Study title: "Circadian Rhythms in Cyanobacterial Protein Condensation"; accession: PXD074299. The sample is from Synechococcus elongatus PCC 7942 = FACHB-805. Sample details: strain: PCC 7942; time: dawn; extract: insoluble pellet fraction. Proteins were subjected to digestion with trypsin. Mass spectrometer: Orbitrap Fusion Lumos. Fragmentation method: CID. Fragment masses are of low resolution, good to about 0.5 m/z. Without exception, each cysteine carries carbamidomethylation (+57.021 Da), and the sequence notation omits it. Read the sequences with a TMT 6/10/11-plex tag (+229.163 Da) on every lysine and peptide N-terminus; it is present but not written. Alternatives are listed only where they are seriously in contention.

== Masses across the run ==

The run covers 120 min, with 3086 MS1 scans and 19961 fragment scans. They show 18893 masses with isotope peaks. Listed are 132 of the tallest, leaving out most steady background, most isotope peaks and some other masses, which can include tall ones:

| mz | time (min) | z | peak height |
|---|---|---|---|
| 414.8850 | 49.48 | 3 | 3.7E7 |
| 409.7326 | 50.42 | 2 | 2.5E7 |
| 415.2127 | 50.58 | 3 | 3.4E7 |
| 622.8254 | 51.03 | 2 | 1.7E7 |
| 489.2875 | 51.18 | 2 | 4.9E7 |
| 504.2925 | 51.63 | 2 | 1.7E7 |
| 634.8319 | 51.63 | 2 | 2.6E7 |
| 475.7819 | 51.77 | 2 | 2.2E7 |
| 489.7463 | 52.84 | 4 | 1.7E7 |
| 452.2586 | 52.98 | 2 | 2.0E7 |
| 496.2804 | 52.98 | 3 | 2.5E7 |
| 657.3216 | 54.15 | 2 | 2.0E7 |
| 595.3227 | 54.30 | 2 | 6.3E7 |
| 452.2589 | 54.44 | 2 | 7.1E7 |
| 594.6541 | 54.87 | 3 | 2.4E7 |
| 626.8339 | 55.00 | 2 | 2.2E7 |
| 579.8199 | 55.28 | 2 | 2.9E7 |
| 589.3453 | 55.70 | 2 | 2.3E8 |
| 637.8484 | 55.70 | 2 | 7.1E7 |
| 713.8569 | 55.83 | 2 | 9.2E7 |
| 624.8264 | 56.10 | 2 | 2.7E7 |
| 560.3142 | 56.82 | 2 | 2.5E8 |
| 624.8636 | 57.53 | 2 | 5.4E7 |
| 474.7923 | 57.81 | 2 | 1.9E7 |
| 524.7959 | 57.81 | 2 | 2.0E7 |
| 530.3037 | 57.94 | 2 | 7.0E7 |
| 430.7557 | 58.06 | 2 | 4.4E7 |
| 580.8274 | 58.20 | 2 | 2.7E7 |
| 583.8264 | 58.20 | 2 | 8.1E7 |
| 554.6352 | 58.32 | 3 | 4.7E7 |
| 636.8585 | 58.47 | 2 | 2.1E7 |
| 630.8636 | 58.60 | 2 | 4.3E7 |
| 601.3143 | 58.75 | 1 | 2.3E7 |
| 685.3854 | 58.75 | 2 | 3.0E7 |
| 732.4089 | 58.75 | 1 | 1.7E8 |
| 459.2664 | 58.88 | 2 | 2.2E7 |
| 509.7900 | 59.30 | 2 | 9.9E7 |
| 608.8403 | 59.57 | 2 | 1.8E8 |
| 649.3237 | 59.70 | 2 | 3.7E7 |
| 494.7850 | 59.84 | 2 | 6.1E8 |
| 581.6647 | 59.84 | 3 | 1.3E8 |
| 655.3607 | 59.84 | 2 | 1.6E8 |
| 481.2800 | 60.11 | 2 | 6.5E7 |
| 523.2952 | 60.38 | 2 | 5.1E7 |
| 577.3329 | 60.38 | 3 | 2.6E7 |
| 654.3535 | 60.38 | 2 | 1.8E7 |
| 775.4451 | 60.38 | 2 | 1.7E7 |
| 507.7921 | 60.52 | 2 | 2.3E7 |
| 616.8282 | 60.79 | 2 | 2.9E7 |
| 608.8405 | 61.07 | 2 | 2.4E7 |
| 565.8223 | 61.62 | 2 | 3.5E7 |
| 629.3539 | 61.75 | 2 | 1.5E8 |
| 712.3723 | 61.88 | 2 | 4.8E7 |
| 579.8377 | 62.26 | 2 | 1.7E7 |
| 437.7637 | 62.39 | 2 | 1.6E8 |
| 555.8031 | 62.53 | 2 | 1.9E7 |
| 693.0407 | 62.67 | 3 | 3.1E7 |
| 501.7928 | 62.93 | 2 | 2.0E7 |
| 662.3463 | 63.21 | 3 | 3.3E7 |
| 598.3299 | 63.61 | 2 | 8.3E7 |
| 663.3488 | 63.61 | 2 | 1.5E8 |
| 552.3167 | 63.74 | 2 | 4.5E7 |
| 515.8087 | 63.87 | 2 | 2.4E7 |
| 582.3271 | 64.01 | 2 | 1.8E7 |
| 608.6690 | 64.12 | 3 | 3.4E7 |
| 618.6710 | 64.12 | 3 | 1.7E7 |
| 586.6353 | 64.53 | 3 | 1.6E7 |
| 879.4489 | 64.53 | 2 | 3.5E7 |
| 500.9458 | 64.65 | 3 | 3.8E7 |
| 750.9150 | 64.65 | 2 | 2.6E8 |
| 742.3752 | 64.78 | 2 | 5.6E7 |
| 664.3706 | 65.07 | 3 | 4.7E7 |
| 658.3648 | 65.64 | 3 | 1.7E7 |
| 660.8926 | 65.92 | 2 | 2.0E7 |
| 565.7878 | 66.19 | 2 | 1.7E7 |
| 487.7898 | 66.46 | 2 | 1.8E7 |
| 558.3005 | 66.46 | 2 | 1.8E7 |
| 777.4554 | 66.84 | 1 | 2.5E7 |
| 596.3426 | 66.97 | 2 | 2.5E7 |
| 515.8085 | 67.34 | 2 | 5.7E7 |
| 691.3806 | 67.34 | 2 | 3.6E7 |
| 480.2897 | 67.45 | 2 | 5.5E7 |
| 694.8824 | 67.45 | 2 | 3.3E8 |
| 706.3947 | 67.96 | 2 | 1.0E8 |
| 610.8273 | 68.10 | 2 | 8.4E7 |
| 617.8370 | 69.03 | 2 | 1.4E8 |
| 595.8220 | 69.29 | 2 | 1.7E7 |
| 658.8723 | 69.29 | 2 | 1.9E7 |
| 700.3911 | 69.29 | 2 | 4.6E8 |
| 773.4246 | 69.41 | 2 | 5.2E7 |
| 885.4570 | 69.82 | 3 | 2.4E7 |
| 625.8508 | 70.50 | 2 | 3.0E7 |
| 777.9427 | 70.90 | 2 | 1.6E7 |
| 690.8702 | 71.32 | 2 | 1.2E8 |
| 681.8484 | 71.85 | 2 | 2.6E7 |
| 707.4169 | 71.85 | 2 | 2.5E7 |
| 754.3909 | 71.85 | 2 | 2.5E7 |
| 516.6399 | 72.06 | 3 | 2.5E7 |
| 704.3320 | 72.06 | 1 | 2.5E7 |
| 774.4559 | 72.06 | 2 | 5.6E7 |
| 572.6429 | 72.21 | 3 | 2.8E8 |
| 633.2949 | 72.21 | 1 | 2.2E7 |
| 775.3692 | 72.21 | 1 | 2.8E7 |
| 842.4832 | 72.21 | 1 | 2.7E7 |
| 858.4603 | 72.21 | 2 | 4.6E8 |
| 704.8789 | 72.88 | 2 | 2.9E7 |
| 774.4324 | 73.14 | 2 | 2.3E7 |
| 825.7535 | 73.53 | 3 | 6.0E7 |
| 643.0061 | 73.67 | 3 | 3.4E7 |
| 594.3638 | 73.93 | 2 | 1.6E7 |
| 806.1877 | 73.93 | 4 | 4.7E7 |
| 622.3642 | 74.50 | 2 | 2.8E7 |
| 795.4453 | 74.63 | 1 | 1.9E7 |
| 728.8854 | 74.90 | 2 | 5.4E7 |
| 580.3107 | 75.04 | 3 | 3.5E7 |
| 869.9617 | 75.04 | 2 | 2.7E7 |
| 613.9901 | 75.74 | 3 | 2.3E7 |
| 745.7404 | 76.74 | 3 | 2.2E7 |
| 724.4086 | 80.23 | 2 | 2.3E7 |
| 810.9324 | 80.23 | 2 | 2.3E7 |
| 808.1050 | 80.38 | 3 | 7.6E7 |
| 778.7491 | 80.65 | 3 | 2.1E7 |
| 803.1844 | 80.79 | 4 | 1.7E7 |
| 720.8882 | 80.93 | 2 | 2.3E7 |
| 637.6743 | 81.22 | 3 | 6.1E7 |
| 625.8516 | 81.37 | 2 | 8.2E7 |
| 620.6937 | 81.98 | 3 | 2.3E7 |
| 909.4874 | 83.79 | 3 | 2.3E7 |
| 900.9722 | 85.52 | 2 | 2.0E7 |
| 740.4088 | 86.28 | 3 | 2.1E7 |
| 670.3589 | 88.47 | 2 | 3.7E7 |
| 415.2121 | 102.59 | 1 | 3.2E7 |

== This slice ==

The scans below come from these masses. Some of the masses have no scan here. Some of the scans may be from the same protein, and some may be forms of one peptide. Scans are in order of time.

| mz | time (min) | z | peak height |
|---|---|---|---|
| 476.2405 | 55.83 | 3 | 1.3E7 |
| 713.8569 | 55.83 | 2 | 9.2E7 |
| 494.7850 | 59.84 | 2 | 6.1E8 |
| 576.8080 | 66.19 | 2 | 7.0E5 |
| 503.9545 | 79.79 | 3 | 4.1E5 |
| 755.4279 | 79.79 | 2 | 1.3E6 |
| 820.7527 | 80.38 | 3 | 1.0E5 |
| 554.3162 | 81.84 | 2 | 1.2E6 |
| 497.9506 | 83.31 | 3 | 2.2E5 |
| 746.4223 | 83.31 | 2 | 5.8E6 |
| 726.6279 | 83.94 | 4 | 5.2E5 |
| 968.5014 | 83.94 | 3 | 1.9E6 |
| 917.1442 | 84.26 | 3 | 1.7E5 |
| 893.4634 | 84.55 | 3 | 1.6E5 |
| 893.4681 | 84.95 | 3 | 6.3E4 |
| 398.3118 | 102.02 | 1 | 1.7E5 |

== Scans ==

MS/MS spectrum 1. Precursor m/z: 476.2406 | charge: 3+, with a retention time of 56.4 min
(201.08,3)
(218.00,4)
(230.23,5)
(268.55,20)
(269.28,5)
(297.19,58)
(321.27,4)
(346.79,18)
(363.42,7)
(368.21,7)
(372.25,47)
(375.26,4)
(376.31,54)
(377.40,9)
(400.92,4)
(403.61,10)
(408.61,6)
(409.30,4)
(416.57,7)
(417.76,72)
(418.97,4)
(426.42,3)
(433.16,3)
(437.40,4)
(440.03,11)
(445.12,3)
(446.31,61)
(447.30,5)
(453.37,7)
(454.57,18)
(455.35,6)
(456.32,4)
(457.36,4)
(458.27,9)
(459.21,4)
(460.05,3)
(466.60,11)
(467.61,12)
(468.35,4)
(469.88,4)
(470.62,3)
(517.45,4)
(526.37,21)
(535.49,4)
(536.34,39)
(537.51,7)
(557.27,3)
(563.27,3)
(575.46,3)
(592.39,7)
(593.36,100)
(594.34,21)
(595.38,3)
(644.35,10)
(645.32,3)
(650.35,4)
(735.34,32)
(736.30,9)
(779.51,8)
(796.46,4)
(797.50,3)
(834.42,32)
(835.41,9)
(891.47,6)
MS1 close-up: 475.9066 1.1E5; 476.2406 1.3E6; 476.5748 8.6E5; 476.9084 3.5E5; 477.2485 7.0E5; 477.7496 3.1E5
Fragment ions:
297.19 → y3++
346.79 → y4++
368.21 → b4++
376.31 → y1+
377.40 → y1+ 13C
417.76 → b5++
446.31 → b6++
526.37 → b7++
536.34 → y2+
537.51 → y2+ 13C
557.27 → b3-H2O+
593.36 → y3+
594.34 → y3+ 13C
735.34 → b4+
736.30 → b4+ 13C
834.42 → b5+
835.41 → b5+ 13C
891.47 → b6+
First choice: TEDCVGCK (very strong)
From: Photosystem I iron-sulfur center (psaC, Q31QV2)

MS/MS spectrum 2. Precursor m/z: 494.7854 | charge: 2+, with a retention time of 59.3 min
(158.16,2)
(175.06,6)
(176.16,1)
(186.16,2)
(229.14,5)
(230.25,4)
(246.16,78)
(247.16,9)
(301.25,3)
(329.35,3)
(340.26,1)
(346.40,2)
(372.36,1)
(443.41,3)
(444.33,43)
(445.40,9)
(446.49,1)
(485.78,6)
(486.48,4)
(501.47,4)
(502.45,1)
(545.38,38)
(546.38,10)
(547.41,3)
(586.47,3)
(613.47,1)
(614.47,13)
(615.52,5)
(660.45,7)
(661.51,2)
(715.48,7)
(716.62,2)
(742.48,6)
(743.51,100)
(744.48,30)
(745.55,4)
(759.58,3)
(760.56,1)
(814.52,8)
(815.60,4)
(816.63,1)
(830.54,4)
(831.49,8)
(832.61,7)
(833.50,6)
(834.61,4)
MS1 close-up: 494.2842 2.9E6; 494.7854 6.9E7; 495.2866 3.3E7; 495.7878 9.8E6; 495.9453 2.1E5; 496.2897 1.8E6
Fragment ions:
175.06 → y1+
229.14 → y2-NH3+
246.16 → y2+
301.25 → a1+
329.35 → b1+
444.33 → b2+
445.40 → b2+ 13C
501.47 → b3+
502.45 → b3+ 13C
545.38 → y5+
546.38 → y5+ 13C
586.47 → a4+
614.47 → b4+
615.52 → b4+ 13C
660.45 → y6+
661.51 → y6+ 13C
715.48 → a5+
743.51 → b5+
744.48 → b5+ 13C
814.52 → b6+
815.60 → b6+ 13C
First choice: VDGLEAR (very strong)
From: Probable porin major outer membrane protein (Synpcc7942_1635, Q31MQ4)

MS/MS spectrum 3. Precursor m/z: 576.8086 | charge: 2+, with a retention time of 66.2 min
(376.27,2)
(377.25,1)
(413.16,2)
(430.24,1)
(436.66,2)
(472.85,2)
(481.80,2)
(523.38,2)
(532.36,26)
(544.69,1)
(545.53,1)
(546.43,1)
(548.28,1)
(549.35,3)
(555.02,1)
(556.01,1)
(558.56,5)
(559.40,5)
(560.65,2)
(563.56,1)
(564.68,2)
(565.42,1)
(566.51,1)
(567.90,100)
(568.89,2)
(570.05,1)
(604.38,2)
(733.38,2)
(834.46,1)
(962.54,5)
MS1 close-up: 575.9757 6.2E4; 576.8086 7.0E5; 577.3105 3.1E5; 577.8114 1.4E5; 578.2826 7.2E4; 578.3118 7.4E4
Fragment ions:
532.36 → y5-NH3+ or b8++
549.35 → y5+
567.90 → precursor-H2O++
604.38 → b4+
733.38 → b5+
962.54 → b7+
First choice: FAGVETQTA (very strong)
From: Flavoprotein (Synpcc7942_1809, Q31M80)

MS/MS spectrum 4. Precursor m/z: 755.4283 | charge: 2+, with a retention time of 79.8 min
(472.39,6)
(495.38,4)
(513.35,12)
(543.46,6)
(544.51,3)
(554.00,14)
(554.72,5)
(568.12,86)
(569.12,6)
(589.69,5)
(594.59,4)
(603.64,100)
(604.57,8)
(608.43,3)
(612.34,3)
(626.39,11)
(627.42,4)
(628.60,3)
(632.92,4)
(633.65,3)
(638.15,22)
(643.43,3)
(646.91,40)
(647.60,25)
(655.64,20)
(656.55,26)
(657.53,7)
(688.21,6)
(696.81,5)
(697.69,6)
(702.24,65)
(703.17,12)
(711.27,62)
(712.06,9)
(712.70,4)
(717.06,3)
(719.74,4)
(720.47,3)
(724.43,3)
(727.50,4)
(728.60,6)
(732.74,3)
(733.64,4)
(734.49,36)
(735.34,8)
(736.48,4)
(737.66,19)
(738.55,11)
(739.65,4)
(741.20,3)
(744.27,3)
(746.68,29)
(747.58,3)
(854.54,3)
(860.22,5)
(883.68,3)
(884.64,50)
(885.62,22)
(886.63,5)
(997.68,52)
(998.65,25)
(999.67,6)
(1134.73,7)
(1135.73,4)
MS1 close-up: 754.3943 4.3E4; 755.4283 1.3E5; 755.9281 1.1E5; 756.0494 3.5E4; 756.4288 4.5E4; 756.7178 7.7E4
Fragment ions:
472.39 → b2+
495.38 → y5-H2O+
513.35 → y5+
543.46 → b3+
568.12 → b8++
603.64 → b9++
608.43 → y6-H2O+
626.39 → y6+
627.42 → y6+ 13C
646.91 → b10++
656.55 → b4+
657.53 → b4+ 13C
711.27 → b11++
727.50 → a5+
737.66 → b5-H2O+
738.55 → b5-H2O+ 13C
746.68 → precursor-H2O++
854.54 → y8+
884.64 → b6+
885.62 → b6+ 13C
997.68 → b7+
998.65 → b7+ 13C
1134.73 → b8+
1135.73 → b8+ 13C
First choice: LEALVELHASQA (very strong)
From: HAD-superfamily hydrolase subfamily IA, variant 3 (Synpcc7942_1885, Q31M04)

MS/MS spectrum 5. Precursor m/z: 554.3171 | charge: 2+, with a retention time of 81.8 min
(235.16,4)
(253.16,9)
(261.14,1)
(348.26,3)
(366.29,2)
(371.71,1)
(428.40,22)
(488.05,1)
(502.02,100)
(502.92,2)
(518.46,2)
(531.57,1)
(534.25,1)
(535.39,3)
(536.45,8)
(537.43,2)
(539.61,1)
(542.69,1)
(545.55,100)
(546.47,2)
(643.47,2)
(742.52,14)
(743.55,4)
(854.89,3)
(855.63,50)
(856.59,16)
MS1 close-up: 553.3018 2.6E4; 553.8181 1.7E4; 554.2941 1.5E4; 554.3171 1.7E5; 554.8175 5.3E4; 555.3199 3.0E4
Fragment ions:
235.16 → y2-H2O+
253.16 → y2+
348.26 → y3-H2O+
366.29 → y3+
545.55 → precursor-H2O++
643.47 → b4+
742.52 → b5+
743.55 → b5+ 13C
855.63 → b6+
856.59 → b6+ 13C
First choice: LQGDVLFS (moderate)
From: Probable porin major outer membrane protein (Synpcc7942_1635, Q31MQ4), if the peptide is right

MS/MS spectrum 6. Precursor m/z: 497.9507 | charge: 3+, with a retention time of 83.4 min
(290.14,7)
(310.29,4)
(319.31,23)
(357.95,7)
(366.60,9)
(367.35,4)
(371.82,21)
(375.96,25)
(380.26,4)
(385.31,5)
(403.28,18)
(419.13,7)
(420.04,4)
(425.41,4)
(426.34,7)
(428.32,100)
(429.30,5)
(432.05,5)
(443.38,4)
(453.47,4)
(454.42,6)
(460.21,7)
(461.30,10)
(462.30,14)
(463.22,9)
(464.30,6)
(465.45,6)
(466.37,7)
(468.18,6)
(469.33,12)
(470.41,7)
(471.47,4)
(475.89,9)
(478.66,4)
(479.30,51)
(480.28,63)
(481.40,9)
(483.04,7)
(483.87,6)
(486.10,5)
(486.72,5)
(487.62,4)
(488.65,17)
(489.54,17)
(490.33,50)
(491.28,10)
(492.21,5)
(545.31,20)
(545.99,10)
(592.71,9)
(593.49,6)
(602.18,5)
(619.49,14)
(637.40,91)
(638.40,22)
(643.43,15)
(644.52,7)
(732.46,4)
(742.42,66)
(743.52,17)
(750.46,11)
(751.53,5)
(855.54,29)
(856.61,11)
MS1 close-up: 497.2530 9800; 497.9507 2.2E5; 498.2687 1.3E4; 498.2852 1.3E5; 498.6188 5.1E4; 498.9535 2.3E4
Fragment ions:
290.14 → y2+
319.31 → y5++
371.82 → b5++
375.96 → y6++
385.31 → y3-H2O+
403.28 → y3+
425.41 → y7++
428.32 → b6++
443.38 → a2+
490.33 → y4+
491.28 → y4+ 13C
545.31 → b8++
637.40 → y5+
638.40 → y5+ 13C
643.43 → b4+
644.52 → b4+ 13C
732.46 → y6-H2O+
742.42 → b5+
743.52 → b5+ 13C
750.46 → y6+
751.53 → y6+ 13C
855.54 → b6+
856.61 → b6+ 13C
First choice: LQGDVLFSLDR (very strong)
From: Probable porin major outer membrane protein (Synpcc7942_1635, Q31MQ4)

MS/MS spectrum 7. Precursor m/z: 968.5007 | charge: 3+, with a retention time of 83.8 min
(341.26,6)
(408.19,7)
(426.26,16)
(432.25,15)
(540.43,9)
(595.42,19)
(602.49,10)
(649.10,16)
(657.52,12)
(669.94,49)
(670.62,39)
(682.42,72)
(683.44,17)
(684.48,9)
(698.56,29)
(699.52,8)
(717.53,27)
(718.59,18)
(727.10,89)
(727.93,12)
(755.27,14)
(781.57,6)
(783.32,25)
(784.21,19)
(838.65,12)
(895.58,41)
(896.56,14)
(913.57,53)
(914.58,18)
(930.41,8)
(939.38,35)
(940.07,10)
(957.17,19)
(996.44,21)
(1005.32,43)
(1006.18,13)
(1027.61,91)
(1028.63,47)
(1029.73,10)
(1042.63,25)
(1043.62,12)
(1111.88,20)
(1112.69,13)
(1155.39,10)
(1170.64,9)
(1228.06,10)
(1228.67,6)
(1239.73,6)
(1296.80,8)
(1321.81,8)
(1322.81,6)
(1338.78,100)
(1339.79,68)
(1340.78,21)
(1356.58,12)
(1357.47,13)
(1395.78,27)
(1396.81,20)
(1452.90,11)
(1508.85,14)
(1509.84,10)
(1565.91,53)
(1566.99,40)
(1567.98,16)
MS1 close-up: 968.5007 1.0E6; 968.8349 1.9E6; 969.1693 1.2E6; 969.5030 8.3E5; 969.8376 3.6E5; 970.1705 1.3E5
Fragment ions:
432.25 → y4+
595.42 → y5+
602.49 → b4+
649.10 → b11++
669.94 → y13++
682.42 → y6+
683.44 → y6+ 13C
698.56 → b12++
717.53 → b5+ or y14-H2O++
727.10 → b13++
755.27 → y15++
781.57 → y7+
838.65 → y8+
895.58 → y9+
896.56 → y9+ 13C
913.57 → b7+
914.58 → b7+ 13C
939.38 → y19++
1005.32 → b18++
1027.61 → b8+
1028.63 → b8+ 13C
1042.63 → y10+
1043.62 → y10+ 13C
1111.88 → b21++
1155.39 → b22++
1170.64 → y11+
1239.73 → b10+
1296.80 → b11+
1338.78 → y13+
1339.79 → y13+ 13C
1395.78 → b12+
1396.81 → b12+ 13C
1452.90 → b13+
1508.85 → y15+
1509.84 → y15+ 13C
1565.91 → b14+
1566.99 → b14+ 13C
First choice: GPAFDPVNPDGVGLPAQFGGVSYGTVR (very strong)
From: Probable porin major outer membrane protein (Synpcc7942_1635, Q31MQ4)

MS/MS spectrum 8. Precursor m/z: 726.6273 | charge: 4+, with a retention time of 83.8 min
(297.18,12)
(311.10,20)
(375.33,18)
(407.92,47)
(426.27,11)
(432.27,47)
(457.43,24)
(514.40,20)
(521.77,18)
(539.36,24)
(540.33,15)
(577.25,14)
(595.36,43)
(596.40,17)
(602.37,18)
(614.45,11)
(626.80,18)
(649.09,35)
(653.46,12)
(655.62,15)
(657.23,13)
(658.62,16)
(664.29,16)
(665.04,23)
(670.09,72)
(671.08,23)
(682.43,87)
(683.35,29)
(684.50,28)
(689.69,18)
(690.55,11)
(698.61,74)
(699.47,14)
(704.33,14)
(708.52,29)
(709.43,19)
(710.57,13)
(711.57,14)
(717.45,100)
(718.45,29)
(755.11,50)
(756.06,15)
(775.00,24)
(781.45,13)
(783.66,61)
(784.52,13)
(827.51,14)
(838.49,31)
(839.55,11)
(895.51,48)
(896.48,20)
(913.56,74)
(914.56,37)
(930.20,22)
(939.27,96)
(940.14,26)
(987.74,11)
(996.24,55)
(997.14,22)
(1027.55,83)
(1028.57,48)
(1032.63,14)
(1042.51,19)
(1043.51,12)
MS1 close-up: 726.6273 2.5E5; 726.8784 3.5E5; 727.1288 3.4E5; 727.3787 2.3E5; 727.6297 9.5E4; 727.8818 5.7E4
Same neutral mass as scan 7, in a different charge state and at about the same time. Recurring here: scan 7's y6+, y7+, y8+, y9+, y10+, y13++, y15++ and y19++.
Fragment ions:
375.33 → y3+
432.27 → y4+
521.77 → y10++
595.36 → y5+
596.40 → y5+ 13C
602.37 → b4+
670.09 → y13++
682.43 → y6+
683.35 → y6+ 13C
717.45 → b5+
718.45 → b5+ 13C
755.11 → y15++
781.45 → y7+
783.66 → b14++
838.49 → y8+
839.55 → y8+ 13C
895.51 → y9+
896.48 → y9+ 13C
913.56 → b7+
914.56 → b7+ 13C
939.27 → y19++
996.24 → y20++
1027.55 → b8+
1028.57 → b8+ 13C
1042.51 → y10+
1043.51 → y10+ 13C
First choice: GPAFDPVNPDGVGLPAQFGGVSYGTVR (very strong)
From: Probable porin major outer membrane protein (Synpcc7942_1635, Q31MQ4)

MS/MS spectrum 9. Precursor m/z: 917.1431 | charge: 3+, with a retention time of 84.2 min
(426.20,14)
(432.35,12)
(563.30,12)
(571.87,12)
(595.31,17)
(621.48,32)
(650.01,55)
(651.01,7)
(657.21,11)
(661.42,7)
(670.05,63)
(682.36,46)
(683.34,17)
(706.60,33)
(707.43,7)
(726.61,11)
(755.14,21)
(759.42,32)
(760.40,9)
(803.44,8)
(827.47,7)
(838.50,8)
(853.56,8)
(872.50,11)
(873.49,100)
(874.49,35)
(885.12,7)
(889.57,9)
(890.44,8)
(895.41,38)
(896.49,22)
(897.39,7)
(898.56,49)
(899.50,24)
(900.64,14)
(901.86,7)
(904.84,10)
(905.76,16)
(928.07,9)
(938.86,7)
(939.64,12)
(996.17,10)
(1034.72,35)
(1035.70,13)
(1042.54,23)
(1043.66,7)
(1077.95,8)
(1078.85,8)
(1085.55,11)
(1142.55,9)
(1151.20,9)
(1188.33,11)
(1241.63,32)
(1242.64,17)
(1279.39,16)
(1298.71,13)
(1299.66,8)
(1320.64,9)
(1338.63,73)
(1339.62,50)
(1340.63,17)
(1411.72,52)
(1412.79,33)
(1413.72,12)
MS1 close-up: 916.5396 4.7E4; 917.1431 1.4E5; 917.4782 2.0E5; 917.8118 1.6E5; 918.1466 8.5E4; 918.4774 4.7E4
Compared with scan 8, this peptide measures about 154.07 Da lighter. The peaks in common include scan 8's y5+, y6+, y8+, y9+, y10+, y13++, y19++ and y20++. Shifted by that mass, divided by the ion's charge: that scan's b5+ to 563.30 (b3+ here), b7+ to 759.42 (b5+ here), b8+ to 873.49 (b6+ here), b14++ to 706.60 (b12++ here).
Fragment ions:
432.35 → y4+
563.30 → b3+
595.31 → y5+
621.48 → y12++
650.01 → b11++
670.05 → y13++
682.36 → y6+
683.34 → y6+ 13C
706.60 → b12++
726.61 → y14++
755.14 → y15++ or b13++
759.42 → b5+
760.40 → b5+ 13C
838.50 → y8+
873.49 → b6+
874.49 → b6+ 13C
895.41 → y9+
896.49 → y9+ 13C
928.07 → b16++
938.86 → y19++
996.17 → y20++
1034.72 → b19++
1042.54 → y10+
1043.66 → y10+ 13C
1077.95 → b20++
1085.55 → b8+
1142.55 → b9+
1188.33 → b22++
1241.63 → y12+ or b10+
1279.39 → b24-H2O++
1298.71 → b11+
1299.66 → b11+ 13C
1320.64 → y13-H2O+
1338.63 → y13+
1339.62 → y13+ 13C
1411.72 → b12+
1412.79 → b12+ 13C
First choice: AFDPVNPDGVGLPAQFGGVSYGTVR (very strong)
From: Probable porin major outer membrane protein (Synpcc7942_1635, Q31MQ4)

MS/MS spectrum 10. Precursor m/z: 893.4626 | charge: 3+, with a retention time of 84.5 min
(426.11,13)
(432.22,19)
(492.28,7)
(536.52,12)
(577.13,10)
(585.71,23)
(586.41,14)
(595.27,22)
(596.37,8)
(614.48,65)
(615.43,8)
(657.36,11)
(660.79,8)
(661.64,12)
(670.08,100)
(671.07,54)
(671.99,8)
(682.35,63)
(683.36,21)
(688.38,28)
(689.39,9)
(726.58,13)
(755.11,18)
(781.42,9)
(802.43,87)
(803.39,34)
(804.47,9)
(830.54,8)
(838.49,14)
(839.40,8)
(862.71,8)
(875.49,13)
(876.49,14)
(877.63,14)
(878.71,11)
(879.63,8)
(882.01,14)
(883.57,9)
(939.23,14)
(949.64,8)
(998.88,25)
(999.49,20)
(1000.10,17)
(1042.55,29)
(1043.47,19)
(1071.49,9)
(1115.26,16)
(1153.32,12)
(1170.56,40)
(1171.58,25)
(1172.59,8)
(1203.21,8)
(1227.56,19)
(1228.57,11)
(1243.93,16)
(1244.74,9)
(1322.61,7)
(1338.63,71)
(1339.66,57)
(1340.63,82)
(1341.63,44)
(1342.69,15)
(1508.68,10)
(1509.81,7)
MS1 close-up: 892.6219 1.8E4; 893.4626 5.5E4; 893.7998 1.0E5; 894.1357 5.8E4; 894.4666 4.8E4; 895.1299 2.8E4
Against scan 9, the neutral mass is about 71.04 Da lighter. Shared peaks include scan 9's y5+, y6+, y8+, y10+, y13+, y13++, y14++ and y19++. Shifted by that mass: scan 9's b3+ to 492.28 (b2+ here), b5+ to 688.38 (b4+ here), b6+ to 802.43 (b5+ here), b9+ to 1071.49 (b8+ here), b11+ to 1227.56 (b10+ here).
Fragment ions:
432.22 → y4+
492.28 → b2+
585.71 → y11++ or b9++
595.27 → y5+
596.37 → y5+ 13C
614.48 → b10++
660.79 → y13-H2O++
670.08 → y13++
682.35 → y6+
683.36 → y6+ 13C
688.38 → b4+
689.39 → b4+ 13C
726.58 → y14++
755.11 → y15++ or b13++
781.42 → y7+
802.43 → b5+
803.39 → b5+ 13C
838.49 → y8+
839.40 → y8+ 13C
883.57 → b15-H2O++
939.23 → y19++
949.64 → b17++
998.88 → b18++
1042.55 → y10+
1043.47 → y10+ 13C
1071.49 → b8+
1115.26 → b20-H2O++
1170.56 → y11+ or b9+
1203.21 → b22++
1227.56 → b10+
1228.57 → b10+ 13C
1322.61 → b11-H2O+
1338.63 → y13+
1339.66 → y13+ 13C
1340.63 → b11+
1341.63 → b11+ 13C
1508.68 → y15+ or b13+
First choice: FDPVNPDGVGLPAQFGGVSYGTVR (very strong)
From: Probable porin major outer membrane protein (Synpcc7942_1635, Q31MQ4)

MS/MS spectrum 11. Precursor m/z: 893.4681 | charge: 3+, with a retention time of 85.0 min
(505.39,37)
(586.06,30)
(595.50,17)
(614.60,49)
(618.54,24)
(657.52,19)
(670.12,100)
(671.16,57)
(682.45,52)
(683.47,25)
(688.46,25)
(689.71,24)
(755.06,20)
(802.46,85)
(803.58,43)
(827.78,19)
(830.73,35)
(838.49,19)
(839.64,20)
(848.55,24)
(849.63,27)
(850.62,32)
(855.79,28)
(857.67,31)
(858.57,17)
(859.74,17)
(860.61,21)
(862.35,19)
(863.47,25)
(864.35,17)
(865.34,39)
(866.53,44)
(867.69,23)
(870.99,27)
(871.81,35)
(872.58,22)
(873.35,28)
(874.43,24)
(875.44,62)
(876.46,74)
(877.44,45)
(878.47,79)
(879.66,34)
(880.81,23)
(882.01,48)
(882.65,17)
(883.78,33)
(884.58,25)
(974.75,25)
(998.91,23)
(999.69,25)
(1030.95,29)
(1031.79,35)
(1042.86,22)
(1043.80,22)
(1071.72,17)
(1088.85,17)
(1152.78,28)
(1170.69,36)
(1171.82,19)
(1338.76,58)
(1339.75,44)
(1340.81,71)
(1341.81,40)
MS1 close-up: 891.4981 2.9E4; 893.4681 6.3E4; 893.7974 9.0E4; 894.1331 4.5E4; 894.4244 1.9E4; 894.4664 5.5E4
Same precursor as scan 10 and at about the same time. Shared peaks include that scan's b5+, b8+, b11+, y5+, y6+, y8+, y13+ and y13++.
Fragment ions:
586.06 → y11++ or b9++
595.50 → y5+
670.12 → y13++
682.45 → y6+
683.47 → y6+ 13C
688.46 → b4+
755.06 → y15++ or b13++
802.46 → b5+
803.58 → b5+ 13C
838.49 → y8+
883.78 → b15-H2O++
1042.86 → b19++
1071.72 → b8+
1152.78 → b21++
1170.69 → y11+ or b9+
1338.76 → y13+
1339.75 → y13+ 13C
1340.81 → b11+
1341.81 → b11+ 13C
First choice: FDPVNPDGVGLPAQFGGVSYGTVR (strong)
From: Probable porin major outer membrane protein (Synpcc7942_1635, Q31MQ4)

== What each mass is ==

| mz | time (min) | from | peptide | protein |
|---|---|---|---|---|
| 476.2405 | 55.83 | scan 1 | TEDCVGCK | psaC |
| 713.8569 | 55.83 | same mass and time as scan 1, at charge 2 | TEDCVGCK | psaC |
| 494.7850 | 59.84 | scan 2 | VDGLEAR | Probable porin major outer membrane protein (Q31MQ4) |
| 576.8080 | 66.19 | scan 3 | FAGVETQTA | Flavoprotein (Q31M80) |
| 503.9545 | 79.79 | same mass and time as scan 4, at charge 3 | LEALVELHASQA | HAD-superfamily hydrolase subfamily IA, variant 3 (Q31M04) |
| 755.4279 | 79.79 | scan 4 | LEALVELHASQA | HAD-superfamily hydrolase subfamily IA, variant 3 (Q31M04) |
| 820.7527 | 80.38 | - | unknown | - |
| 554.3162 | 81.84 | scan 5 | LQGDVLFS (uncertain) | Probable porin major outer membrane protein (Q31MQ4), if the peptide is right |
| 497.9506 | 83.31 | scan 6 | LQGDVLFSLDR | Probable porin major outer membrane protein (Q31MQ4) |
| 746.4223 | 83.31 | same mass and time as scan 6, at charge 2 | LQGDVLFSLDR | Probable porin major outer membrane protein (Q31MQ4) |
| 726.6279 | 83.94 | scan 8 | GPAFDPVNPDGVGLPAQFGGVSYGTVR | Probable porin major outer membrane protein (Q31MQ4) |
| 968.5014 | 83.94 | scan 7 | GPAFDPVNPDGVGLPAQFGGVSYGTVR | Probable porin major outer membrane protein (Q31MQ4) |
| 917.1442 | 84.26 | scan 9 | AFDPVNPDGVGLPAQFGGVSYGTVR | Probable porin major outer membrane protein (Q31MQ4) |
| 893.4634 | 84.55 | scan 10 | FDPVNPDGVGLPAQFGGVSYGTVR | Probable porin major outer membrane protein (Q31MQ4) |
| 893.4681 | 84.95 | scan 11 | FDPVNPDGVGLPAQFGGVSYGTVR | Probable porin major outer membrane protein (Q31MQ4) |
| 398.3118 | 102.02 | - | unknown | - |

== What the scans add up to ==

- Scans 2, 6, 7, 8, 9, 10 and 11: 5 peptides of Probable porin major outer membrane protein (Synpcc7942_1635, Q31MQ4). These scans cover residues 139-145, 160-170 and 377-403 of its 548 residues. Scan 5 may belong here too.